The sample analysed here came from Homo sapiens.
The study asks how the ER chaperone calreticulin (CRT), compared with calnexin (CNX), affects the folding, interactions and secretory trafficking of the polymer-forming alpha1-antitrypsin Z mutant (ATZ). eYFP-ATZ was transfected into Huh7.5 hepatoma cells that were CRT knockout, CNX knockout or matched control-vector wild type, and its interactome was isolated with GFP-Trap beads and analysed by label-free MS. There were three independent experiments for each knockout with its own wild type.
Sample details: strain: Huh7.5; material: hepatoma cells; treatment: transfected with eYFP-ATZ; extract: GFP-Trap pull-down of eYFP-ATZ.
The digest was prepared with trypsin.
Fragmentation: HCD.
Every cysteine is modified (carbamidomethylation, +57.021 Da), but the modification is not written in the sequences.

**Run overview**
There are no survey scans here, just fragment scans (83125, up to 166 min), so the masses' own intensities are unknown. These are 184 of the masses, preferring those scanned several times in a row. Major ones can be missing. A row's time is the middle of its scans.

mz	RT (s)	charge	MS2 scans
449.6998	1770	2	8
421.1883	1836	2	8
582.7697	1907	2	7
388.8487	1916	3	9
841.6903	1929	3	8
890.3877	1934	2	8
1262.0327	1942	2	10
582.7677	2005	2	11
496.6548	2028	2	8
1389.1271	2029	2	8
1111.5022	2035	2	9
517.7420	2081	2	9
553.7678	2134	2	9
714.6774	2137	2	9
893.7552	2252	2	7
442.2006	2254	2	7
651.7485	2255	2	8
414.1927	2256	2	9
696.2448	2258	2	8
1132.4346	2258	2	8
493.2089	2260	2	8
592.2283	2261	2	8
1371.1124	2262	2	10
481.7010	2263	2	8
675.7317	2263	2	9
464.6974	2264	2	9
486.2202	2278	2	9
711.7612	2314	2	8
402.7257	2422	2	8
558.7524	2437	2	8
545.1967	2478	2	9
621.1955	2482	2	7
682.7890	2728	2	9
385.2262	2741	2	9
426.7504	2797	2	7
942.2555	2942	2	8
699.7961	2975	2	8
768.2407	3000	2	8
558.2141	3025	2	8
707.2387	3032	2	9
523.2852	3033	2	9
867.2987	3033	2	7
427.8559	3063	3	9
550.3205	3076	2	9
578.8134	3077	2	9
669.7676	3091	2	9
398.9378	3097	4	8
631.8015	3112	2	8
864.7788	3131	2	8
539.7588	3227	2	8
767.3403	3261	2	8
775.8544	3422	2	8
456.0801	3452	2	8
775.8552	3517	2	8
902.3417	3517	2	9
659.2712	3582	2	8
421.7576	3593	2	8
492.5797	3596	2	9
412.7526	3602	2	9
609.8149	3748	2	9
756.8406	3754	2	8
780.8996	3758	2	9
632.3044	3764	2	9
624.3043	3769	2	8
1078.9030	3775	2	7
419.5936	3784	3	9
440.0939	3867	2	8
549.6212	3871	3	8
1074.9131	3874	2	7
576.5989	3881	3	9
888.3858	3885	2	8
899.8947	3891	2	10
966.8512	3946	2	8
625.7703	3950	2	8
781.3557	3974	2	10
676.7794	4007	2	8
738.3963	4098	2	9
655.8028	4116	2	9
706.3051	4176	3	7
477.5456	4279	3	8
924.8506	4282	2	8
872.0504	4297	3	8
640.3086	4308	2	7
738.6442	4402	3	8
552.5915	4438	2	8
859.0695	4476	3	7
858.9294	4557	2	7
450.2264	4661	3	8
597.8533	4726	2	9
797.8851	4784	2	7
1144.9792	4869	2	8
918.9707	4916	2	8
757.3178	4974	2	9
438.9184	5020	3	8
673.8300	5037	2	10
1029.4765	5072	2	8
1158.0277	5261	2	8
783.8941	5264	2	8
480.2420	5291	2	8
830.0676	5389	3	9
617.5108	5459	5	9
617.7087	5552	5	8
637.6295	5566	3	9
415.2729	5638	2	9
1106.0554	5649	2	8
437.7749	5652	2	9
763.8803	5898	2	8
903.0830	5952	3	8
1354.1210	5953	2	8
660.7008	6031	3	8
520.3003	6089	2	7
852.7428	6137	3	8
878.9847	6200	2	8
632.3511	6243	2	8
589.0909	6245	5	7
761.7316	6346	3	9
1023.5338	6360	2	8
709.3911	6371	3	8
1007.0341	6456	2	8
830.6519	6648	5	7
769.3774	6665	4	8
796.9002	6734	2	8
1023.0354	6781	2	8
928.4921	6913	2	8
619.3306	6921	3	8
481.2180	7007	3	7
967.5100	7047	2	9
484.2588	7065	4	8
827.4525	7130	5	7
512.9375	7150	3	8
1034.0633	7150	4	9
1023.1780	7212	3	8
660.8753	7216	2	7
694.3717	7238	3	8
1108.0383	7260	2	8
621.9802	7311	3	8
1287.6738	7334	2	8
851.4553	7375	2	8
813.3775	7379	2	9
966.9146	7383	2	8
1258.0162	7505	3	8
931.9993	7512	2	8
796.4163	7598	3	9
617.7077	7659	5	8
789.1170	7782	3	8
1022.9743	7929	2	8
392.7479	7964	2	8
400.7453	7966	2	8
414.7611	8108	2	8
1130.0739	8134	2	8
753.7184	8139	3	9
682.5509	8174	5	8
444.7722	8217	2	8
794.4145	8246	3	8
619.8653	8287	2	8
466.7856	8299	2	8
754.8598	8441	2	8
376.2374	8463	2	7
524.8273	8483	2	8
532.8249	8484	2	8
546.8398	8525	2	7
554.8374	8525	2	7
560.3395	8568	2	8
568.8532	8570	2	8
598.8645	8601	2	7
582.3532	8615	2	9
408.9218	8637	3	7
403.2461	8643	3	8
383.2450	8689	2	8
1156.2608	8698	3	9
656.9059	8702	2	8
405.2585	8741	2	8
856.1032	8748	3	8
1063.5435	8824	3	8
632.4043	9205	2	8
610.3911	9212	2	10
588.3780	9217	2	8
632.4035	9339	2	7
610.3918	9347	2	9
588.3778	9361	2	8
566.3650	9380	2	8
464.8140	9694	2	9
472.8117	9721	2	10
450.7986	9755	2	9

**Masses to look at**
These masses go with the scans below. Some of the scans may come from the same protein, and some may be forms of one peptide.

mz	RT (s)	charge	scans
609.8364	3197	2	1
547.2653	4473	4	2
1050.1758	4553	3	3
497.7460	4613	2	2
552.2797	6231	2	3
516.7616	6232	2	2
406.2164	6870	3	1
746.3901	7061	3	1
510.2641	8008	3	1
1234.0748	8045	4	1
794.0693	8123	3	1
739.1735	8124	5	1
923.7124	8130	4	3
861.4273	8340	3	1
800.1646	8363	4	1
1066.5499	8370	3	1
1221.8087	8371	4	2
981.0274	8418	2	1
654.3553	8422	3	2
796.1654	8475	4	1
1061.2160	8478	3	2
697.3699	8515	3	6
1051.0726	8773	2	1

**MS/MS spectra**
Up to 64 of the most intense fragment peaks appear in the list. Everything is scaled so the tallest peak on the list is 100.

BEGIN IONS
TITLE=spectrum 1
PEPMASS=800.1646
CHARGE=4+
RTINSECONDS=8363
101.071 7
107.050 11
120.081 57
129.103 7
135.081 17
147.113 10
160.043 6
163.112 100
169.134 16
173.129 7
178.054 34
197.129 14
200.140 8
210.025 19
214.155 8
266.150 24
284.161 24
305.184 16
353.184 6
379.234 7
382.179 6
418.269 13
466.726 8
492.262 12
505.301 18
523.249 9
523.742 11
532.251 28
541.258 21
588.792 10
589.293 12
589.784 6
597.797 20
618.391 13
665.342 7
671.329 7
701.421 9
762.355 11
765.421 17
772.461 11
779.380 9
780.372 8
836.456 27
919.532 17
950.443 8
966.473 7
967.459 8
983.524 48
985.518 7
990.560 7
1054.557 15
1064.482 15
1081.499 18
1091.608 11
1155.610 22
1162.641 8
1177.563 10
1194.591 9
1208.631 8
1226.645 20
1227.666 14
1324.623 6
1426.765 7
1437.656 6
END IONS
Peptide call: QLAHQSNSTNIFFSPVSIATAFAM[Oxidation]LSLGTK
Match confidence: 99%
Protein: Alpha-1-antitrypsin (SERPINA1, P01009)
Fragment assignments: y(1) 147.11, y(3) 305.18, y(4) 418.27, y(5) 505.30, y(6) 618.39, y(7) 765.42, y(8) 836.46, y(9) 983.52, y(9)^2+ 492.26, y(10) 1054.56, y(11) 1155.61, y(12) 1226.65, y(14) 1426.77, b(6) 665.34, b(7) 779.38, b(9) 967.46, b(10) 1081.50, b(10)^2+ 541.26, b(11) 1194.59, b(11)^2+ 597.80, b(12)^2+ 671.33, y(1)-H2O 129.10, y(7)-CH4SO 701.42, y(8)-CH4SO 772.46, y(9)-CH4SO 919.53, y(10)-CH4SO 990.56, y(11)-CH4SO 1091.61, y(12)-H2O 1208.63, b(7)-NH3 762.36, b(9)-NH3 950.44, b(10)-NH3 1064.48, b(10)-H2O^2+ 532.25, b(11)-NH3 1177.56, b(11)-H2O^2+ 588.79, b(11)-NH3^2+ 589.29, b(12)-NH3 1324.62, a(1) 101.07, a(2) 214.16, int(PV-CO) 169.13, int(PV) 197.13, int(SPV-H2O) 266.15, int(SPV) 284.16, int(FFS) 382.18, imm F 120.08

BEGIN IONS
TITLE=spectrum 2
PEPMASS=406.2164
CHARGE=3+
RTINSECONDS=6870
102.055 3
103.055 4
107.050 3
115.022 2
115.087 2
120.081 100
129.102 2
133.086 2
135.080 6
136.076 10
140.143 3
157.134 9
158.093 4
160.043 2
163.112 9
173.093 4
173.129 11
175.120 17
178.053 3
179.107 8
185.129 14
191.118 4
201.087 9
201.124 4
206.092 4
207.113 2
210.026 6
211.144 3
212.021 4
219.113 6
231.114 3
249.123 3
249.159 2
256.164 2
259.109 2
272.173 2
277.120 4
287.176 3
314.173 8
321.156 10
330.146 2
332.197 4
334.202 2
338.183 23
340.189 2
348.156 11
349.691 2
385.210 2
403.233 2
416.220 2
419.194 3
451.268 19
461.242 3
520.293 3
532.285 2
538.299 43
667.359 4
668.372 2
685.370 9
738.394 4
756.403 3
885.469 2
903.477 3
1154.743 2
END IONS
Peptide call: LAEFAFSLYR
Match confidence: 99%
Protein: Alpha-1-antitrypsin (SERPINA1, P01009)
Fragment assignments: y(1) 175.12, y(2) 338.18, y(3) 451.27, y(4) 538.30, y(5) 685.37, y(6) 756.40, y(7) 903.48, b(2) 185.13, b(3) 314.17, b(4) 461.24, y(1)-NH3 158.09, y(2)-NH3 321.16, y(4)-H2O 520.29, y(5)-H2O 667.36, y(6)-H2O 738.39, y(7)-H2O 885.47, a(2) 157.13, int(AE-CO) 173.09, int(SL-CO) 173.13, int(FA-CO) 191.12, int(AE) 201.09, int(SL) 201.12, int(FA) 219.11, int(EF-CO) 249.12, int(EF-H2O) 259.11, int(EF) 277.12, int(AEF-H2O) 330.15, int(AEF) 348.16, int(AEFA) 419.19, imm E 102.06, imm F 120.08, imm Y 136.08

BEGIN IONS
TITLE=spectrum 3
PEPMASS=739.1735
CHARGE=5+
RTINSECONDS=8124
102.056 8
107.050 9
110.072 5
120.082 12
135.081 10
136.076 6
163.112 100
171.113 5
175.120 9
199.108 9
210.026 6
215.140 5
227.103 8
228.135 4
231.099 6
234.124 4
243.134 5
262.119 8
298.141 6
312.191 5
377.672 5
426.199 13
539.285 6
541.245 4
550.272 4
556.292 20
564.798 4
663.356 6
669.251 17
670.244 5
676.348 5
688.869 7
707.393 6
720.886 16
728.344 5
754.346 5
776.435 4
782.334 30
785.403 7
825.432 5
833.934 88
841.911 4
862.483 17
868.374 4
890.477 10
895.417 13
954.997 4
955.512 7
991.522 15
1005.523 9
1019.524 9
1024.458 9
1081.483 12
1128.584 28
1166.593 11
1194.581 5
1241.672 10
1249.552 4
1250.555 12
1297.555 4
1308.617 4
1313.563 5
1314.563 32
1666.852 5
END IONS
Peptide call: ADTHDEILEGLNFNLTEIPEAQIHEGFQELLR
Match confidence: 99%
Protein: Alpha-1-antitrypsin (SERPINA1, P01009)
Fragment assignments: y(1) 175.12, y(7) 862.48, y(8) 991.52, y(9) 1128.58, y(9)^2+ 564.80, y(10) 1241.67, y(12)^2+ 720.89, y(13)^2+ 785.40, y(14) 1666.85, y(14)^2+ 833.93, y(14)^3+ 556.29, y(15)^2+ 890.48, y(16)^2+ 955.00, y(17)^2+ 1005.52, b(6) 669.25, b(7) 782.33, b(8) 895.42, b(9) 1024.46, b(10) 1081.48, b(10)^2+ 541.25, b(12) 1308.62, b(13)^2+ 728.34, b(15)^2+ 841.91, int(GL) 171.11, int(PE-CO) 199.11, int(LT) 215.14, int(PE) 227.10, int(LN) 228.14, int(TE) 231.10, int(NF-CO) 234.12, int(EI) 243.13, int(NF) 262.12, int(PEA) 298.14, int(PEAQ) 426.20, int(PEAQI) 539.29, int(PEAQIH) 676.35, imm E 102.06, imm H 110.07, imm F 120.08

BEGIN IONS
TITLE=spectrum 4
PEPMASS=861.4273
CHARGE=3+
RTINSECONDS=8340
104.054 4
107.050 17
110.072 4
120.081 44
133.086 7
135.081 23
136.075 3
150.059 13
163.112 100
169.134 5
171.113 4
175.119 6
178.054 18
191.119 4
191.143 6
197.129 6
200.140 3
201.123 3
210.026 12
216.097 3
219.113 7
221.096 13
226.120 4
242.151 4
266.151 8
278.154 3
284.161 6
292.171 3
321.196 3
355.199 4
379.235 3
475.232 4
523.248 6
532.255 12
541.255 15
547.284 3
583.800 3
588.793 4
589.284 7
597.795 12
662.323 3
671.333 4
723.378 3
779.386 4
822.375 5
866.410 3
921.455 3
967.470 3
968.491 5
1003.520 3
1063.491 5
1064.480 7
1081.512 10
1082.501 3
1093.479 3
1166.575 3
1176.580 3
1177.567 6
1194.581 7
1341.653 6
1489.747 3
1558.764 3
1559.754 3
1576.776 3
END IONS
Compared with scan 1, the neutral mass is about 615.37 Da lighter. Shared peaks include that scan's b(7), b(9), b(10), b(10)^2+, b(11), b(11)^2+ and b(12)^2+.
Peptide call: QLAHQSNSTNIFFSPVSIATAFAM
Match confidence: 90%
Protein: Alpha-1-antitrypsin (SERPINA1, P01009)
Fragment assignments: y(1) 150.06, y(2) 221.10, b(2) 242.15, b(7) 779.39, b(8) 866.41, b(9) 967.47, b(10) 1081.51, b(10)^2+ 541.26, b(11) 1194.58, b(11)^2+ 597.80, b(12) 1341.65, b(12)^2+ 671.33, b(9)-H2O^2+ 475.23, b(10)-H2O 1063.49, b(10)-NH3 1064.48, b(10)-H2O^2+ 532.26, b(11)-H2O 1176.58, b(11)-NH3 1177.57, b(11)-H2O^2+ 588.79, b(11)-NH3^2+ 589.28, b(12)-H2O^2+ 662.32, b(17)-NH3^2+ 921.46, int(SPV-H2O) 266.15, int(SPV) 284.16, imm M 104.05, imm H 110.07, imm F 120.08

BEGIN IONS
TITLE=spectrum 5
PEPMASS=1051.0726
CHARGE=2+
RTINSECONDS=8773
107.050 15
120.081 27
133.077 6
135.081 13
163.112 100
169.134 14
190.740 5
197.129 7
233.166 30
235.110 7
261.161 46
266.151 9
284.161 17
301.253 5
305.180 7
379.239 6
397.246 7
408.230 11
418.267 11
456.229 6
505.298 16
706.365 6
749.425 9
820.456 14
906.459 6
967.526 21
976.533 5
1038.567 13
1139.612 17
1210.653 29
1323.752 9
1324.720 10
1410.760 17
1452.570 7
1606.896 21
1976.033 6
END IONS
Against scan 1, this peptide measures about 1096.50 Da lighter. Recurring here: that scan's y(3), y(4) and y(5).
Peptide call: IFFSPVSIATAFAMLSLGTK
Match confidence: 99%
Protein: Alpha-1-antitrypsin (SERPINA1, P01009)
Fragment assignments: y(3) 305.18, y(4) 418.27, y(5) 505.30, y(7) 749.43, y(8) 820.46, y(9) 967.53, y(10) 1038.57, y(11) 1139.61, y(12) 1210.65, y(13) 1323.75, y(14) 1410.76, y(16) 1606.90, b(2) 261.16, b(3) 408.23, a(2) 233.17, int(PV-CO) 169.13, int(PV) 197.13, int(SPV-H2O) 266.15, int(SPV) 284.16, int(PVSI) 397.25, imm F 120.08

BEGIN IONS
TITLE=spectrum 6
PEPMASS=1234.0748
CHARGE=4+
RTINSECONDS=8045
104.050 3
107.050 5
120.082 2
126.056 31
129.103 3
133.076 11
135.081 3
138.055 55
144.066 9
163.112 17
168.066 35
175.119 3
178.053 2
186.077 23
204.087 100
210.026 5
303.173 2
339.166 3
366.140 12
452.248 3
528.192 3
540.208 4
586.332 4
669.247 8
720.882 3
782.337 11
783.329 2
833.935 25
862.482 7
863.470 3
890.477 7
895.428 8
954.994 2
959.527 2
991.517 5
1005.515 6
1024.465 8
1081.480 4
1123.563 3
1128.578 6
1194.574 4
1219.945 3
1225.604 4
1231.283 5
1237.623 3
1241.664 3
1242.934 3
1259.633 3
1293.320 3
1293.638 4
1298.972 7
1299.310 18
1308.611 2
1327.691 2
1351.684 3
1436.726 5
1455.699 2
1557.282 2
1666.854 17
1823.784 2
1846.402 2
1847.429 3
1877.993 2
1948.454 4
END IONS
Peptide call: ADTHDEILEGLNFNLTEIPEAQIHEGFQELLR with an N-glycan of about 1241 Da, composition not settled
Match confidence: 90%
Protein: Alpha-1-antitrypsin (SERPINA1, P01009)
Fragment assignments: y(1) 175.12, y(7) 862.48, y(8) 991.52, y(9) 1128.58, y(10) 1241.66, y(12)^2+ 720.88, y(14) 1666.85, y(14)^2+ 833.94, y(15)^2+ 890.48, y(16)^2+ 954.99, y(17)^2+ 1005.52, b(5) 540.21, b(6) 669.25, b(7) 782.34, b(8) 895.43, b(9) 1024.47, b(10) 1081.48, b(11) 1194.57, b(12) 1308.61, b(13) 1455.70, HexNAc fragment oxonium 138.06, HexNAc fragment oxonium 144.07, HexNAc-2H2O oxonium 168.07, HexNAc-H2O oxonium 186.08, HexNAc oxonium 204.09, HexHexNAc oxonium 366.14, Hex2HexNAc oxonium 528.19, Y0^3+ 1231.28, Y1^3+ 1298.97, Y0^2+ 1846.40, imm F 120.08, Y1^3+ isotope 1299.31

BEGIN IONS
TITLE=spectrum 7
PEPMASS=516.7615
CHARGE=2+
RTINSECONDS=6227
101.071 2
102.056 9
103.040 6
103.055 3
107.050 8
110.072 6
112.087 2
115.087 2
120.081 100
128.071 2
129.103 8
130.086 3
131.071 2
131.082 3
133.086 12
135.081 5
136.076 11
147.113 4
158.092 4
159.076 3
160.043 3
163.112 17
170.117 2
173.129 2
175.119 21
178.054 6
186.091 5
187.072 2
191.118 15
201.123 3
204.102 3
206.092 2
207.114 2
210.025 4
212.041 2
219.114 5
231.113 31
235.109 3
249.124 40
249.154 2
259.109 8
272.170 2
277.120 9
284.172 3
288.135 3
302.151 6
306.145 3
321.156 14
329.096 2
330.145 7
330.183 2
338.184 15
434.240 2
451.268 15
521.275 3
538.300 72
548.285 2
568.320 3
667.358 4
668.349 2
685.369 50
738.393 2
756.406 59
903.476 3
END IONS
Compared with scan 2, this peptide measures about 184.12 Da lighter. Shared peaks include scan 2's y(1), y(2), y(3), y(4), y(5), y(6) and y(7). Shifted by that mass: that scan's b(4) to 277.12 (b(2) here).
Peptide call: EFAFSLYR
Match confidence: 99%
Protein: Alpha-1-antitrypsin (SERPINA1, P01009)
Fragment assignments: y(1) 175.12, y(2) 338.18, y(3) 451.27, y(4) 538.30, y(5) 685.37, y(6) 756.41, y(7) 903.48, b(2) 277.12, y(1)-NH3 158.09, y(2)-NH3 321.16, y(3)-NH3 434.24, y(4)-NH3 521.28, y(5)-H2O 667.36, y(5)-NH3 668.35, y(6)-H2O 738.39, b(2)-H2O 259.11, b(3)-H2O 330.15, a(1) 102.06, a(2) 249.12, int(SL-CO) 173.13, int(FA-CO) 191.12, int(SL) 201.12, int(FS-CO) 207.11, int(FA) 219.11, int(FS) 235.11, int(AFS-H2O) 288.14, int(AFS) 306.15, imm R-NH3 112.09, imm F 120.08, imm Y 136.08

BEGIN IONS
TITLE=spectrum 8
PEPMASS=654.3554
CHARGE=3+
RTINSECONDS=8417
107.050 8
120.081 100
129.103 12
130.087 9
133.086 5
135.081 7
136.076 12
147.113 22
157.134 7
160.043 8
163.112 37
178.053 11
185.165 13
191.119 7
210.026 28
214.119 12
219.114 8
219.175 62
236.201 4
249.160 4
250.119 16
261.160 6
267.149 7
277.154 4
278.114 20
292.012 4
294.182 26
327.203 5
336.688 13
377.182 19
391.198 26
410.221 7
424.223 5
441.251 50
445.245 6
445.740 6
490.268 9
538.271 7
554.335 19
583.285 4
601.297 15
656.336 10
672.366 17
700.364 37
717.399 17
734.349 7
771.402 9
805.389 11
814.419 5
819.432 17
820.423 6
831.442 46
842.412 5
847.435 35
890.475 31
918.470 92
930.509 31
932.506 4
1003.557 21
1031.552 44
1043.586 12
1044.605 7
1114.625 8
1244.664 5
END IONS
Peptide call: LDRDTVFALVNYIFFK
Match confidence: 99%
Protein: Alpha-1-antitrypsin (SERPINA1, P01009)
Fragment assignments: y(1) 147.11, y(2) 294.18, y(3) 441.25, y(4) 554.34, y(5) 717.40, y(6) 831.44, y(7) 930.51, y(8) 1043.59, y(9) 1114.63, b(5) 601.30, b(6) 700.36, b(7) 847.44, b(7)^2+ 424.22, b(8) 918.47, b(9) 1031.55, b(11) 1244.66, y(1)-H2O 129.10, y(1)-NH3 130.09, y(2)-NH3 277.15, y(6)-NH3 814.42, b(5)-H2O 583.29, a(6) 672.37, a(7) 819.43, a(8) 890.48, a(9) 1003.56, int(FA-CO) 191.12, int(VN) 214.12, int(FA) 219.11, int(NY-CO) 250.12, int(IF) 261.16, int(NY) 278.11, int(LVN) 327.20, int(VNY) 377.18, int(NYI) 391.20, int(LVNY) 490.27, int(NYIF) 538.27, imm F 120.08, imm Y 136.08

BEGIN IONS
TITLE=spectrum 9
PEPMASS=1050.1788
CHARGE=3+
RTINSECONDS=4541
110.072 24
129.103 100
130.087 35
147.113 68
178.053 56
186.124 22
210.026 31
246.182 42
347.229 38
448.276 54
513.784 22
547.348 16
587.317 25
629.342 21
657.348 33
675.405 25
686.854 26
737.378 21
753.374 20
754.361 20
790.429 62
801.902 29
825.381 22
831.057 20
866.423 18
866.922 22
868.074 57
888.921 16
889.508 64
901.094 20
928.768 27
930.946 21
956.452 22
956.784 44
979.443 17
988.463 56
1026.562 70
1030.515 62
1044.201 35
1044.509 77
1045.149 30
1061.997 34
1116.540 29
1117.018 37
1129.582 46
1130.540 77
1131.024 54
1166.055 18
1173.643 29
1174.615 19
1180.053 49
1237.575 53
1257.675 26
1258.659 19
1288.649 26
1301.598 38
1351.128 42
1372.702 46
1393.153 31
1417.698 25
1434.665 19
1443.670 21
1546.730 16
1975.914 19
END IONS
Peptide call: GKWERPFEVKDTEEEDFHVDQVTTVK
Match confidence: 99%
Protein: Alpha-1-antitrypsin (SERPINA1, P01009)
Fragment assignments: y(1) 147.11, y(2) 246.18, y(3) 347.23, y(4) 448.28, y(5) 547.35, y(6) 675.41, y(7) 790.43, y(8) 889.51, y(9) 1026.56, y(9)^2+ 513.78, y(10) 1173.64, y(10)^2+ 587.32, y(11) 1288.65, y(12) 1417.70, y(13) 1546.73, y(15)^2+ 888.92, b(2) 186.12, b(5) 657.35, b(8) 1030.52, b(9) 1129.58, b(10) 1257.68, b(10)^2+ 629.34, b(11) 1372.70, b(11)^2+ 686.85, b(12)^2+ 737.38, b(13)^2+ 801.90, b(14)^2+ 866.42, b(15)^2+ 930.95, b(16) 1975.91, b(16)^2+ 988.46, b(17)^2+ 1062.00, b(19)^2+ 1180.05, b(20)^2+ 1237.58, b(21)^2+ 1301.60, b(22)^2+ 1351.13, y(1)-H2O 129.10, y(1)-NH3 130.09, b(16)-H2O^2+ 979.44, b(23)-NH3^2+ 1393.15, b(24)-NH3^2+ 1443.67, precursor-NH3^3+ 1044.51, imm H 110.07, b(14)^2+ isotope 866.92

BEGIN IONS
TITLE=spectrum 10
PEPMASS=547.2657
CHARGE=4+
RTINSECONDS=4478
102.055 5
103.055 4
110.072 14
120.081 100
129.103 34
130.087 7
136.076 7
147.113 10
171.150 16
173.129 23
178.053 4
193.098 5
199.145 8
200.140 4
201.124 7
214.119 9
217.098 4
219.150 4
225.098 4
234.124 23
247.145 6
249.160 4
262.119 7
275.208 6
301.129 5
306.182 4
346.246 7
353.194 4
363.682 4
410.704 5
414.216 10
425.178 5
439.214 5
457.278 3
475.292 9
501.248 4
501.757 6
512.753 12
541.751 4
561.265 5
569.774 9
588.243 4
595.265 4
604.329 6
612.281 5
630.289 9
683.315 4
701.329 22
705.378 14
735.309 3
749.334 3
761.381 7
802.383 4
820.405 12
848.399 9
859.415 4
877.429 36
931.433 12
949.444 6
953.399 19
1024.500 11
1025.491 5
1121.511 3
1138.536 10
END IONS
Peptide call: LYHSEAFTVNFGDTEEAKK
Match confidence: 99%
Protein: Alpha-1-antitrypsin (SERPINA1, P01009)
Fragment assignments: y(1) 147.11, y(2) 275.21, y(3) 346.25, y(4) 475.29, y(5) 604.33, y(6) 705.38, y(6)^2+ 353.19, y(7) 820.41, y(7)^2+ 410.70, y(8) 877.43, y(8)^2+ 439.21, y(9) 1024.50, y(9)^2+ 512.75, y(10) 1138.54, y(10)^2+ 569.77, b(3) 414.22, b(4) 501.25, b(5) 630.29, b(6) 701.33, b(7) 848.40, b(8) 949.44, y(1)-H2O 129.10, y(1)-NH3 130.09, y(4)-H2O 457.28, y(8)-H2O 859.42, y(10)-NH3 1121.51, y(10)-NH3^2+ 561.27, b(5)-H2O 612.28, b(6)-H2O 683.32, b(8)-H2O 931.43, a(2) 249.16, int(TV-CO) 173.13, int(AK) 200.14, int(TV) 201.12, int(VN) 214.12, int(HS) 225.10, int(NF-CO) 234.12, int(NF) 262.12, int(YH) 301.13, int(HSEA) 425.18, imm E 102.06, imm H 110.07, imm F 120.08, imm Y 136.08

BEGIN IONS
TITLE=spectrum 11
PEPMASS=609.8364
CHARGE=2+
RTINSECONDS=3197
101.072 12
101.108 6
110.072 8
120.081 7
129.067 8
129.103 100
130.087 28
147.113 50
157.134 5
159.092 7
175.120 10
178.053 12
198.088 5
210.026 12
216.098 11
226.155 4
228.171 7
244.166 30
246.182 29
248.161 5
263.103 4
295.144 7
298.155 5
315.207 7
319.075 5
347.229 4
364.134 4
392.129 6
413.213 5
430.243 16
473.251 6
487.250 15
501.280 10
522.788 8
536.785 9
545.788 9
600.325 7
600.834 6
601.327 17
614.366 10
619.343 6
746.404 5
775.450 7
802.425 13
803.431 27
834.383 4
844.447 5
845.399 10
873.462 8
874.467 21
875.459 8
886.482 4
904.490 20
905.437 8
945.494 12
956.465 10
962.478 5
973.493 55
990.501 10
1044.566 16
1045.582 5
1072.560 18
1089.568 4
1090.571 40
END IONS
Peptide call: KWERPFEVK
Match confidence: 99%
Protein: Alpha-1-antitrypsin (SERPINA1, P01009)
Fragment assignments: y(1) 147.11, y(2) 246.18, y(5) 619.34, y(6) 775.45, y(7) 904.49, y(8) 1090.57, y(8)^2+ 545.79, b(4) 600.33, b(6) 844.45, b(7) 973.49, b(7)^2+ 487.25, b(8) 1072.56, b(8)^2+ 536.79, y(1)-H2O 129.10, y(1)-NH3 130.09, y(2)-H2O 228.17, y(7)-H2O 886.48, b(2)-NH3 298.16, b(7)-NH3 956.47, a(1) 101.11, a(7) 945.49, a(8) 1044.57, precursor-H2O^2+ 600.83, precursor-NH3^2+ 601.33, imm F 120.08, imm W 159.09

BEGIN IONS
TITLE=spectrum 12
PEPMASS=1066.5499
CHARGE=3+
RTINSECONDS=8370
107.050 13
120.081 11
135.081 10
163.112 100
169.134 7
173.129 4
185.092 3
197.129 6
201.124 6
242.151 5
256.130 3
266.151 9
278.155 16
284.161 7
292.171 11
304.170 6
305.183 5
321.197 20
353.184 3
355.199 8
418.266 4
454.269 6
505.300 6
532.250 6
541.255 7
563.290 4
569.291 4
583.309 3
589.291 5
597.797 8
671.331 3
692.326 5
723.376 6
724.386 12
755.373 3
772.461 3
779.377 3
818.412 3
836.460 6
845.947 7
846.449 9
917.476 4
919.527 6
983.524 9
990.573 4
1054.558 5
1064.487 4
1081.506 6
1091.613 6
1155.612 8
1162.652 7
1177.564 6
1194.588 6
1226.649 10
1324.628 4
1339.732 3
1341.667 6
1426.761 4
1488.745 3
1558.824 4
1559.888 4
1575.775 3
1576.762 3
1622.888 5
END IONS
Same neutral mass as scan 1, at another charge and at about the same time. Shared peaks include scan 1's y(4), y(5), y(8), y(9), y(10), y(11), y(12) and y(14).
Peptide call: QLAHQSNSTNIFFSPVSIATAFAM[Oxidation]LSLGTK
Match confidence: 99%
Protein: Alpha-1-antitrypsin (SERPINA1, P01009)
Fragment assignments: y(3) 305.18, y(4) 418.27, y(5) 505.30, y(8) 836.46, y(9) 983.52, y(10) 1054.56, y(11) 1155.61, y(12) 1226.65, y(13) 1339.73, y(14) 1426.76, y(16) 1622.89, b(2) 242.15, b(7) 779.38, b(10) 1081.51, b(10)^2+ 541.26, b(11) 1194.59, b(11)^2+ 597.80, b(12) 1341.67, b(12)^2+ 671.33, y(4)-NH3^2+ 201.12, y(8)-CH4SO 772.46, y(9)-CH4SO 919.53, y(11)-CH4SO 1091.61, y(12)-CH4SO 1162.65, y(17)-H2O^2+ 846.45, b(10)-NH3 1064.49, b(10)-H2O^2+ 532.25, b(11)-NH3 1177.56, b(11)-NH3^2+ 589.29, b(12)-NH3 1324.63, int(SPV-H2O) 266.15, int(SPV) 284.16, imm F 120.08

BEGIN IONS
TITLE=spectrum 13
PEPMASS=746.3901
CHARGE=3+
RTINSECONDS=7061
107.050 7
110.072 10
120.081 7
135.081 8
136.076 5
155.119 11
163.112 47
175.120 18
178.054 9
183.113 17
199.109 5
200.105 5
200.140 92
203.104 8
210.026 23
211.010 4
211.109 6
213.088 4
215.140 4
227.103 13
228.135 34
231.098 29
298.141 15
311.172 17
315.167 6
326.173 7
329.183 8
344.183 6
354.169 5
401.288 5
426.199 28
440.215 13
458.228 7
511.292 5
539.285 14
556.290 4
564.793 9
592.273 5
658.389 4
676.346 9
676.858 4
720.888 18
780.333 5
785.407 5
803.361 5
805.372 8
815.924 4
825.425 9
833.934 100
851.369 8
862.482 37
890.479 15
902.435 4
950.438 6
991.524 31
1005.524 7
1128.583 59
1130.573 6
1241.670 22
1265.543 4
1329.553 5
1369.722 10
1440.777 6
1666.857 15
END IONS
Compared with scan 3, this peptide measures about 1454.68 Da lighter. Recurring here: scan 3's y(9)^2+, y(10), y(12)^2+, y(13)^2+, y(14), y(14)^2+, y(15)^2+ and y(17)^2+.
Peptide call: NLTEIPEAQIHEGFQELLR
Match confidence: 99%
Protein: Alpha-1-antitrypsin (SERPINA1, P01009)
Fragment assignments: y(1) 175.12, y(3) 401.29, y(5) 658.39, y(7) 862.48, y(8) 991.52, y(9) 1128.58, y(9)^2+ 564.79, y(10) 1241.67, y(11) 1369.72, y(12) 1440.78, y(12)^2+ 720.89, y(13)^2+ 785.41, y(14) 1666.86, y(14)^2+ 833.93, y(15)^2+ 890.48, y(17)^2+ 1005.52, b(2) 228.14, b(3) 329.18, b(4) 458.23, y(11)-NH3^2+ 676.86, y(14)-NH3^2+ 825.43, b(2)-NH3 211.11, b(3)-H2O 311.17, b(4)-H2O 440.22, a(2) 200.14, int(PE-CO) 199.11, int(AQ) 200.11, int(TE-CO) 203.10, int(TE-H2O) 213.09, int(LT) 215.14, int(PE) 227.10, int(TE) 231.10, int(PEA) 298.14, int(LTE-H2O) 326.17, int(LTE) 344.18, int(PEAQ) 426.20, int(PEAQI) 539.29, int(PEAQIH) 676.35, imm H 110.07, imm F 120.08

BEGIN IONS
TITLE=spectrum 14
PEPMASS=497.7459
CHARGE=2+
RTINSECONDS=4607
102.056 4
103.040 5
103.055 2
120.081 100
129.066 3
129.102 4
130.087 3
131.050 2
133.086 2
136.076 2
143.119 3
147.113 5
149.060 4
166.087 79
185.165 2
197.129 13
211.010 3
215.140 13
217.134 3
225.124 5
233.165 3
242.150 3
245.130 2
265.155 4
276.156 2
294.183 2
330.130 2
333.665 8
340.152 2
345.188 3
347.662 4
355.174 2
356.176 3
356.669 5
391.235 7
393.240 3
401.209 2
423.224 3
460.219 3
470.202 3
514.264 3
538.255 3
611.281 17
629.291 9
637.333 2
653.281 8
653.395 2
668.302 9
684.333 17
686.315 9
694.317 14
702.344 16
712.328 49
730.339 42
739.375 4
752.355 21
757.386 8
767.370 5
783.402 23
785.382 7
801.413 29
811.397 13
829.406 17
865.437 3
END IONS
Peptide call: ELDRDTVF
Match confidence: 99%
Protein: Alpha-1-antitrypsin (SERPINA1, P01009)
Fragment assignments: y(1) 166.09, y(2) 265.16, y(5) 637.33, y(6) 752.36, y(7) 865.44, b(4) 514.26, b(5) 629.29, b(6) 730.34, b(7) 829.41, b(2)-H2O 225.12, b(3)-H2O 340.15, b(5)-H2O 611.28, b(6)-H2O 712.33, b(6)-H2O^2+ 356.67, b(7)-H2O 811.40, a(1) 102.06, a(2) 215.14, a(6) 702.34, a(7) 801.41, imm F 120.08

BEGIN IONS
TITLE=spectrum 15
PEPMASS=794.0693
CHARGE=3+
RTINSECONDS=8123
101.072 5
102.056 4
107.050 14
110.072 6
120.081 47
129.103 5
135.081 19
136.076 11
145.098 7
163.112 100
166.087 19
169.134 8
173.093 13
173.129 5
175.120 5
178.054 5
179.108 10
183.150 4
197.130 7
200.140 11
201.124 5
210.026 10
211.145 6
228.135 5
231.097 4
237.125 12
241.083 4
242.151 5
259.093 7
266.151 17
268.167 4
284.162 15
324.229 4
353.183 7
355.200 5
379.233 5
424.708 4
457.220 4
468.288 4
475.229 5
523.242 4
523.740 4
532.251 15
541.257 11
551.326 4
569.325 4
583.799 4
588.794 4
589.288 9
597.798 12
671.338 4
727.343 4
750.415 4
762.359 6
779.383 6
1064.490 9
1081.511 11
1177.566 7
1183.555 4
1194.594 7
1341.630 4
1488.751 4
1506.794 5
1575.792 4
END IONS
Against scan 4, the neutral mass is about 202.07 Da lighter. The peaks in common include that scan's b(2), b(7), b(10), b(10)^2+, b(11), b(11)^2+ and b(12)^2+.
Peptide call: QLAHQSNSTNIFFSPVSIATAF
Match confidence: 90%
Protein: Alpha-1-antitrypsin (SERPINA1, P01009)
Fragment assignments: y(1) 166.09, y(2) 237.13, b(2) 242.15, b(7) 779.38, b(10) 1081.51, b(10)^2+ 541.26, b(11) 1194.59, b(11)^2+ 597.80, b(12)^2+ 671.34, b(7)-NH3 762.36, b(8)-H2O^2+ 424.71, b(9)-H2O^2+ 475.23, b(10)-NH3 1064.49, b(10)-H2O^2+ 532.25, b(11)-NH3 1177.57, b(11)-H2O^2+ 588.79, b(11)-NH3^2+ 589.29, a(1) 101.07, int(SPV-H2O) 266.15, int(SPV) 284.16, int(PVSIA) 468.29, imm H 110.07, imm F 120.08

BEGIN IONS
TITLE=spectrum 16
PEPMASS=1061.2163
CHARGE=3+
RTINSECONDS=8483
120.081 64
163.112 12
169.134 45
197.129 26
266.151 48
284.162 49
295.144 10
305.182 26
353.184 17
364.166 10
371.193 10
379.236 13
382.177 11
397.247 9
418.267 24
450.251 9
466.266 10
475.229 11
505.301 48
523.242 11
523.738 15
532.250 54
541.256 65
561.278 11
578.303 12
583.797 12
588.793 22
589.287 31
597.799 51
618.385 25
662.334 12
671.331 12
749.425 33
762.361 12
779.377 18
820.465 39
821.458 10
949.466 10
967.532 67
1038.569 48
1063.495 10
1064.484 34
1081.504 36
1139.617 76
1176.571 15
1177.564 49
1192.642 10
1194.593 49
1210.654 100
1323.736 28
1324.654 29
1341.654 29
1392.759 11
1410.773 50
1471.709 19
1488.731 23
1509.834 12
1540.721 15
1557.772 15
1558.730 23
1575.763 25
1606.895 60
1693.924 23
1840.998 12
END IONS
Against scan 12, this peptide measures about 16.00 Da lighter. Recurring here: that scan's b(10)^2+, b(11), b(11)^2+, b(12), b(12)^2+, y(3), y(4) and y(5). Shifted by that mass: that scan's y(8) to 820.47, y(9) to 967.53, y(10) to 1038.57, y(11) to 1139.62, y(12) to 1210.65.
Peptide call: QLAHQSNSTNIFFSPVSIATAFAMLSLGTK
Match confidence: 99%
Protein: Alpha-1-antitrypsin (SERPINA1, P01009)
Fragment assignments: y(3) 305.18, y(4) 418.27, y(5) 505.30, y(6) 618.39, y(7) 749.43, y(8) 820.47, y(9) 967.53, y(10) 1038.57, y(11) 1139.62, y(12) 1210.65, y(13) 1323.74, y(14) 1410.77, y(15) 1509.83, y(16) 1606.90, y(17) 1693.92, y(18) 1841.00, b(4) 450.25, b(5) 578.30, b(7) 779.38, b(10) 1081.50, b(10)^2+ 541.26, b(11) 1194.59, b(11)^2+ 597.80, b(12) 1341.65, b(12)^2+ 671.33, b(13) 1488.73, b(14) 1575.76, y(12)-H2O 1192.64, y(14)-H2O 1392.76, b(5)-NH3 561.28, b(7)-NH3 762.36, b(9)-H2O^2+ 475.23, b(10)-H2O 1063.50, b(10)-NH3 1064.48, b(10)-H2O^2+ 532.25, b(11)-H2O 1176.57, b(11)-NH3 1177.56, b(11)-H2O^2+ 588.79, b(11)-NH3^2+ 589.29, b(12)-H2O^2+ 662.33, b(13)-NH3 1471.71, b(14)-NH3 1558.73, int(PV-CO) 169.13, int(PV) 197.13, int(SPV-H2O) 266.15, int(SPV) 284.16, int(FF) 295.14, int(FFS-H2O) 364.17, int(SPVS) 371.19, int(FFS) 382.18, int(PVSI) 397.25, imm F 120.08

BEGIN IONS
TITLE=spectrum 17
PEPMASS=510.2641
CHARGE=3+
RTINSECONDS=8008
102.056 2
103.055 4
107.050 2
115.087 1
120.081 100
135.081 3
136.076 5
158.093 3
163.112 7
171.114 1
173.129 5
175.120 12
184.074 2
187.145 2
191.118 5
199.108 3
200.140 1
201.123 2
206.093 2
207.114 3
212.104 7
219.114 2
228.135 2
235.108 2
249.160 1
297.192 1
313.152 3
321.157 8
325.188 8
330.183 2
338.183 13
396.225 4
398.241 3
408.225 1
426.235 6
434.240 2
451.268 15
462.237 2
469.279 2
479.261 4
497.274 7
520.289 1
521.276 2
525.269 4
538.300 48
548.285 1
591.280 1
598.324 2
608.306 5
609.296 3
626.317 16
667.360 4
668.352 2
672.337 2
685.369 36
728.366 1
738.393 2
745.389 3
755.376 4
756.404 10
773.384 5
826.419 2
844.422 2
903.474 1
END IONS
Compared with scan 2, this peptide measures about 312.14 Da heavier. Recurring here: that scan's y(1), y(2), y(3), y(4), y(5), y(6) and y(7). Shifted by that mass: scan 2's b(2) to 497.27 (b(5) here), b(3) to 626.32 (b(6) here), b(4) to 773.38 (b(7) here).
Peptide call: TPNLAEFAFSLYR
Match confidence: 99%
Protein: Alpha-1-antitrypsin (SERPINA1, P01009)
Fragment assignments: y(1) 175.12, y(2) 338.18, y(3) 451.27, y(4) 538.30, y(5) 685.37, y(6) 756.40, y(7) 903.47, b(2) 199.11, b(3) 313.15, b(4) 426.24, b(5) 497.27, b(6) 626.32, b(7) 773.38, b(8) 844.42, y(1)-NH3 158.09, y(2)-NH3 321.16, y(3)-NH3 434.24, y(4)-H2O 520.29, y(4)-NH3 521.28, y(5)-H2O 667.36, y(6)-H2O 738.39, b(4)-H2O 408.23, b(5)-H2O 479.26, b(6)-H2O 608.31, b(6)-NH3 609.30, b(7)-H2O 755.38, b(8)-H2O 826.42, a(2) 171.11, a(4) 398.24, a(5) 469.28, a(6) 598.32, a(7) 745.39, int(SL-CO) 173.13, int(FA-CO) 191.12, int(NL-CO) 200.14, int(SL) 201.12, int(FS-CO) 207.11, int(PN) 212.10, int(FA) 219.11, int(NL) 228.14, int(FS) 235.11, int(PNL) 325.19, int(PNLA) 396.23, int(PNLAE) 525.27, int(PNLAEF) 672.34, imm E 102.06, imm F 120.08, imm Y 136.08

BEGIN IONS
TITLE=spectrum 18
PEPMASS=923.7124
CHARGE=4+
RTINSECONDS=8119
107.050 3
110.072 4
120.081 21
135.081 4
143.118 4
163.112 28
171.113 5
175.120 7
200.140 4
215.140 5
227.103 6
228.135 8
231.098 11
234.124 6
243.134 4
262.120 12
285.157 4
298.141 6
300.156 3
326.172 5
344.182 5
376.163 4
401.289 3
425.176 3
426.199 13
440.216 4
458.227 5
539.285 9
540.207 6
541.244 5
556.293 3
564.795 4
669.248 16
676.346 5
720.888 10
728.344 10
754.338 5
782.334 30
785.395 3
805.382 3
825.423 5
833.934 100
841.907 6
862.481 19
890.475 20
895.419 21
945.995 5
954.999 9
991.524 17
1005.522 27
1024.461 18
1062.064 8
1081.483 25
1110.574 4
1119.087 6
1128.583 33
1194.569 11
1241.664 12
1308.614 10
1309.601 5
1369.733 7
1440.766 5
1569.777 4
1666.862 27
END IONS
Same neutral mass as scan 3, at another charge and at about the same time. Recurring here: that scan's y(10), y(12)^2+, y(14), y(14)^2+, y(14)^3+, y(15)^2+, y(16)^2+ and y(17)^2+.
Peptide call: ADTHDEILEGLNFNLTEIPEAQIHEGFQELLR
Match confidence: 99%
Protein: Alpha-1-antitrypsin (SERPINA1, P01009)
Fragment assignments: y(1) 175.12, y(3) 401.29, y(7) 862.48, y(8) 991.52, y(9) 1128.58, y(9)^2+ 564.80, y(10) 1241.66, y(11) 1369.73, y(12) 1440.77, y(12)^2+ 720.89, y(14) 1666.86, y(14)^2+ 833.93, y(14)^3+ 556.29, y(15)^2+ 890.48, y(16)^2+ 955.00, y(17)^2+ 1005.52, y(18)^2+ 1062.06, y(19)^2+ 1119.09, b(4) 425.18, b(5) 540.21, b(6) 669.25, b(7) 782.33, b(8) 895.42, b(9) 1024.46, b(10) 1081.48, b(10)^2+ 541.24, b(11) 1194.57, b(12) 1308.61, b(13)^2+ 728.34, b(15)^2+ 841.91, y(9)-H2O 1110.57, y(14)-NH3^2+ 825.42, y(16)-H2O^2+ 946.00, a(7) 754.34, int(GL-CO) 143.12, int(GL) 171.11, int(LN-CO) 200.14, int(LT) 215.14, int(PE) 227.10, int(LN) 228.14, int(TE) 231.10, int(NF-CO) 234.12, int(EI) 243.13, int(NF) 262.12, int(GLN) 285.16, int(PEA) 298.14, int(LEG) 300.16, int(LTE-H2O) 326.17, int(LTE) 344.18, int(NFN) 376.16, int(PEAQ) 426.20, int(NLTE) 458.23, int(PEAQI) 539.29, int(PEAQIH) 676.35, imm H 110.07, imm F 120.08

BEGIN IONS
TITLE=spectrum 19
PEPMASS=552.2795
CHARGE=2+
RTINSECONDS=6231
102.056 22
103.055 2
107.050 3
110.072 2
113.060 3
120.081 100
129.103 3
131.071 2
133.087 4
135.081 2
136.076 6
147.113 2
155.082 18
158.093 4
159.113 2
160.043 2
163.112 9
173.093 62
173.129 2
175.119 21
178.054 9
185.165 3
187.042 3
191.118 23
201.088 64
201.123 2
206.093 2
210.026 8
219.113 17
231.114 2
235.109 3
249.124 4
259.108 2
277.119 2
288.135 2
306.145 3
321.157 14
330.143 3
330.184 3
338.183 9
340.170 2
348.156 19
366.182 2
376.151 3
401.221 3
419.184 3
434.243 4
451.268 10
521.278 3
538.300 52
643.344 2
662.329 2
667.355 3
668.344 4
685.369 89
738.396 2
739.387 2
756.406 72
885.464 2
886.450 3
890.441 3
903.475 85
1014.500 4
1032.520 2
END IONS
Against scan 7, the neutral mass is about 71.04 Da heavier. Recurring here: scan 7's y(1), y(2), y(3), y(4), y(5), y(6) and y(7). Shifted by that mass: that scan's b(2) to 348.16 (b(3) here).
Peptide call: AEFAFSLYR
Match confidence: 99%
Protein: Alpha-1-antitrypsin (SERPINA1, P01009)
Fragment assignments: y(1) 175.12, y(2) 338.18, y(3) 451.27, y(4) 538.30, y(5) 685.37, y(6) 756.41, y(7) 903.48, y(8) 1032.52, b(2) 201.09, b(3) 348.16, y(1)-NH3 158.09, y(2)-NH3 321.16, y(3)-NH3 434.24, y(4)-NH3 521.28, y(5)-H2O 667.36, y(5)-NH3 668.34, y(6)-H2O 738.40, y(7)-H2O 885.46, y(7)-NH3 886.45, y(8)-H2O 1014.50, b(3)-H2O 330.14, a(2) 173.09, int(SL-CO) 173.13, int(FA-CO) 191.12, int(SL) 201.12, int(FA) 219.11, int(FS) 235.11, int(EF-CO) 249.12, int(EF-H2O) 259.11, int(EF) 277.12, int(AFS-H2O) 288.14, int(AFS) 306.15, int(FAF) 366.18, imm E 102.06, imm F 120.08, imm Y 136.08

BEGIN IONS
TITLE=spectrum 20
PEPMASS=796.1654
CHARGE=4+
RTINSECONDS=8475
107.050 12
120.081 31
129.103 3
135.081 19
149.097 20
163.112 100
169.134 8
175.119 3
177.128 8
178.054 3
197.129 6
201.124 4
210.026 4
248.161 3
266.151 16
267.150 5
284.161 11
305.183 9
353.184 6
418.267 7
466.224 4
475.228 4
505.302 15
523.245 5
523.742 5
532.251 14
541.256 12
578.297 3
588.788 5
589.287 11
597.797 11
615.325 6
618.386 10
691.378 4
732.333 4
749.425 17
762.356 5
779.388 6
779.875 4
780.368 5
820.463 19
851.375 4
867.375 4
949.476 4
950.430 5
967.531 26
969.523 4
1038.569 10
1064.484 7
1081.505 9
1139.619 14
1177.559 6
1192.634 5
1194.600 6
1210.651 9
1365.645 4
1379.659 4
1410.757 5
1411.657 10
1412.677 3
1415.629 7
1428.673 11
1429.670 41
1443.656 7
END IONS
Same neutral mass as scan 16, in a different charge state and at about the same time. Shared peaks include scan 16's y(6), y(7), y(8), y(9), y(10), y(11), y(12) and y(14).
Peptide call: QLAHQSNSTNIFFSPVSIATAFAMLSLGTK
Match confidence: 99%
Protein: Alpha-1-antitrypsin (SERPINA1, P01009)
Fragment assignments: y(2) 248.16, y(3) 305.18, y(4) 418.27, y(5) 505.30, y(6) 618.39, y(7) 749.43, y(8) 820.46, y(9) 967.53, y(10) 1038.57, y(11) 1139.62, y(12) 1210.65, y(14) 1410.76, b(7) 779.39, b(10) 1081.51, b(10)^2+ 541.26, b(11) 1194.60, b(11)^2+ 597.80, y(1)-H2O 129.10, y(4)-NH3^2+ 201.12, y(12)-H2O 1192.63, b(7)-NH3 762.36, b(9)-NH3 950.43, b(9)-H2O^2+ 475.23, b(10)-NH3 1064.48, b(10)-H2O^2+ 532.25, b(11)-NH3 1177.56, b(11)-H2O^2+ 588.79, b(11)-NH3^2+ 589.29, b(14)-NH3^2+ 779.88, int(PV-CO) 169.13, int(PV) 197.13, int(SPV-H2O) 266.15, int(SPV) 284.16, imm F 120.08

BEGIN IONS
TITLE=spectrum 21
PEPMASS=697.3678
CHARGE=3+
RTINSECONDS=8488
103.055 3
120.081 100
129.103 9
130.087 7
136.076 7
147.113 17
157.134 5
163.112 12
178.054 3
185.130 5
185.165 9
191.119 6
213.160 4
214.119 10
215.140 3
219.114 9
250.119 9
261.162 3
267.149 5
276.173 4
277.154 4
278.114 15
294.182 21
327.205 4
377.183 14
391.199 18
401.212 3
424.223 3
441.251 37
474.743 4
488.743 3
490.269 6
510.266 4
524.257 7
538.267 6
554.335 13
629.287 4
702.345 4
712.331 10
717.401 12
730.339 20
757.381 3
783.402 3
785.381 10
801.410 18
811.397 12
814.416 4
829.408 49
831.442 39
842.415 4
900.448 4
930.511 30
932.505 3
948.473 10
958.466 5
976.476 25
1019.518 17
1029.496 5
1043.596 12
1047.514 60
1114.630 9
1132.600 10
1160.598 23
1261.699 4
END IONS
Relative to scan 8, the neutral mass is about 129.04 Da heavier. Shared peaks include that scan's y(2), y(3), y(4), y(5), y(6), y(7), y(8) and y(9). Shifted by that mass, divided by the ion's charge: scan 8's b(5) to 730.34 (b(6) here), b(6) to 829.41 (b(7) here), b(7) to 976.48 (b(8) here), b(7)^2+ to 488.74 (b(8)^2+ here), b(8) to 1047.51 (b(9) here).
Peptide call: ELDRDTVFALVNYIFFK
Match confidence: 99%
Protein: Alpha-1-antitrypsin (SERPINA1, P01009)
Fragment assignments: y(1) 147.11, y(2) 294.18, y(3) 441.25, y(4) 554.34, y(5) 717.40, y(6) 831.44, y(7) 930.51, y(8) 1043.60, y(9) 1114.63, y(10) 1261.70, b(5) 629.29, b(6) 730.34, b(7) 829.41, b(8) 976.48, b(8)^2+ 488.74, b(9) 1047.51, b(9)^2+ 524.26, b(10) 1160.60, y(1)-H2O 129.10, y(1)-NH3 130.09, y(2)-H2O 276.17, y(2)-NH3 277.15, y(3)-NH3 424.22, y(6)-NH3 814.42, b(6)-H2O 712.33, b(7)-H2O 811.40, b(8)-H2O 958.47, b(9)-H2O 1029.50, a(2) 215.14, a(6) 702.35, a(7) 801.41, a(9) 1019.52, a(10) 1132.60, int(AL-CO) 157.13, int(AL) 185.13, int(LV-CO) 185.17, int(FA-CO) 191.12, int(LV) 213.16, int(VN) 214.12, int(FA) 219.11, int(NY-CO) 250.12, int(IF) 261.16, int(NY) 278.11, int(LVN) 327.21, int(VNY) 377.18, int(NYI) 391.20, int(LVNY) 490.27, int(NYIF) 538.27, imm F 120.08, imm Y 136.08

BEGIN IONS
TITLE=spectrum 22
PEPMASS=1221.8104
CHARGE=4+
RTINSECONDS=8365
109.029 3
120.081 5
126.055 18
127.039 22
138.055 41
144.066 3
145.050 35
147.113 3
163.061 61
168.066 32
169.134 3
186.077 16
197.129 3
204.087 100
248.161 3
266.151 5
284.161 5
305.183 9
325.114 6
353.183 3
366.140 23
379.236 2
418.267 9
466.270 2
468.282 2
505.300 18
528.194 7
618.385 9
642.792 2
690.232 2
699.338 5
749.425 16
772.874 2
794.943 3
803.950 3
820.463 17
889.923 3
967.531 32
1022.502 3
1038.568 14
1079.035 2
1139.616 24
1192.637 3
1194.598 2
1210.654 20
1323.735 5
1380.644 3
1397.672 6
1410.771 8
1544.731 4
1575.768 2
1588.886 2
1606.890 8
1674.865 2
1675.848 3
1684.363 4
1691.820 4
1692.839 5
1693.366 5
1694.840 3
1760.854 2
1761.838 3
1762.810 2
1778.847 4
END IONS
Peptide call: not identified

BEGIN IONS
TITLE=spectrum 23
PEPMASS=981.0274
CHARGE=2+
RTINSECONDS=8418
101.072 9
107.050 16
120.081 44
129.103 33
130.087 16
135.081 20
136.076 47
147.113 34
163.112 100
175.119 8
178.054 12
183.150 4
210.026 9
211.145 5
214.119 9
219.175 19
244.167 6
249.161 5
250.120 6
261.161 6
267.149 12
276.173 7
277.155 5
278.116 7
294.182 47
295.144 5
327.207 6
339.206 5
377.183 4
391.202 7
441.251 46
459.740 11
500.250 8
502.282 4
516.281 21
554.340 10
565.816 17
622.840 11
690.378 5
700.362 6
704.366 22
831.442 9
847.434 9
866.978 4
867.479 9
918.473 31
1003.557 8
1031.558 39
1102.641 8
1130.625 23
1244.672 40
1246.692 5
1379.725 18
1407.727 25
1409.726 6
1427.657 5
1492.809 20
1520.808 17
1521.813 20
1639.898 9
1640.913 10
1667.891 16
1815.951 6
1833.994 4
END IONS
Same neutral mass as scan 8, in a different charge state and at about the same time. Shared peaks include that scan's b(8), b(9), b(11), y(1), y(2), y(3), y(4) and y(6).
Peptide call: LDRDTVFALVNYIFFK
Match confidence: 99%
Protein: Alpha-1-antitrypsin (SERPINA1, P01009)
Fragment assignments: y(1) 147.11, y(2) 294.18, y(3) 441.25, y(4) 554.34, y(6) 831.44, y(14)^2+ 866.98, b(4) 500.25, b(6) 700.36, b(7) 847.43, b(8) 918.47, b(8)^2+ 459.74, b(9) 1031.56, b(9)^2+ 516.28, b(10) 1130.63, b(10)^2+ 565.82, b(11) 1244.67, b(11)^2+ 622.84, b(12) 1407.73, b(12)^2+ 704.37, b(13) 1520.81, b(14) 1667.89, y(1)-H2O 129.10, y(1)-NH3 130.09, y(2)-H2O 276.17, y(2)-NH3 277.16, a(9) 1003.56, a(14) 1639.90, int(VN) 214.12, int(NY-CO) 250.12, int(IF) 261.16, int(FF-CO) 267.15, int(NY) 278.12, int(FF) 295.14, int(VNY) 377.18, int(NYI) 391.20, imm F 120.08, imm Y 136.08, y(14)^2+ isotope 867.48, b(13) isotope 1521.81, a(14) isotope 1640.91

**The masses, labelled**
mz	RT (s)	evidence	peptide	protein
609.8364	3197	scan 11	KWERPFEVK	SERPINA1
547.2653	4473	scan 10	LYHSEAFTVNFGDTEEAKK	SERPINA1
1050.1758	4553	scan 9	GKWERPFEVKDTEEEDFHVDQVTTVK	SERPINA1
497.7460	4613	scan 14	ELDRDTVF	SERPINA1
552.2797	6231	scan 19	AEFAFSLYR	SERPINA1
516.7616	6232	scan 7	EFAFSLYR	SERPINA1
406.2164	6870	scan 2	LAEFAFSLYR	SERPINA1
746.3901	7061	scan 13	NLTEIPEAQIHEGFQELLR	SERPINA1
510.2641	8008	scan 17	TPNLAEFAFSLYR	SERPINA1
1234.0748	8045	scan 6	ADTHDEILEGLNFNLTEIPEAQIHEGFQELLR, glycosylated (about 1241 Da of glycan, composition uncertain)	SERPINA1
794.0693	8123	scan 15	QLAHQSNSTNIFFSPVSIATAF	SERPINA1
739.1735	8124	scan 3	ADTHDEILEGLNFNLTEIPEAQIHEGFQELLR	SERPINA1
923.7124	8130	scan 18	ADTHDEILEGLNFNLTEIPEAQIHEGFQELLR	SERPINA1
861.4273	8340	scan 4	QLAHQSNSTNIFFSPVSIATAFAM	SERPINA1
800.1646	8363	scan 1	QLAHQSNSTNIFFSPVSIATAFAM[Oxidation]LSLGTK	SERPINA1
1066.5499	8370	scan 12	QLAHQSNSTNIFFSPVSIATAFAM[Oxidation]LSLGTK	SERPINA1
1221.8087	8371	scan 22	unassigned	-
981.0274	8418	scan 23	LDRDTVFALVNYIFFK	SERPINA1
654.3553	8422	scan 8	LDRDTVFALVNYIFFK	SERPINA1
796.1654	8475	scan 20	QLAHQSNSTNIFFSPVSIATAFAMLSLGTK	SERPINA1
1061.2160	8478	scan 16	QLAHQSNSTNIFFSPVSIATAFAMLSLGTK	SERPINA1
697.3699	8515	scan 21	ELDRDTVFALVNYIFFK	SERPINA1
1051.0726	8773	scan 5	IFFSPVSIATAFAMLSLGTK	SERPINA1

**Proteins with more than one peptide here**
- Scans 1, 2, 3, 4, 5, 6, 7, 8, 9, 10, 11, 12, 13, 14, 15, 16, 17, 18, 19, 20, 21 and 23: 16 peptides of Alpha-1-antitrypsin (SERPINA1, P01009). These scans cover residues 51-125, 161-179 and 199-241 of its 418 residues.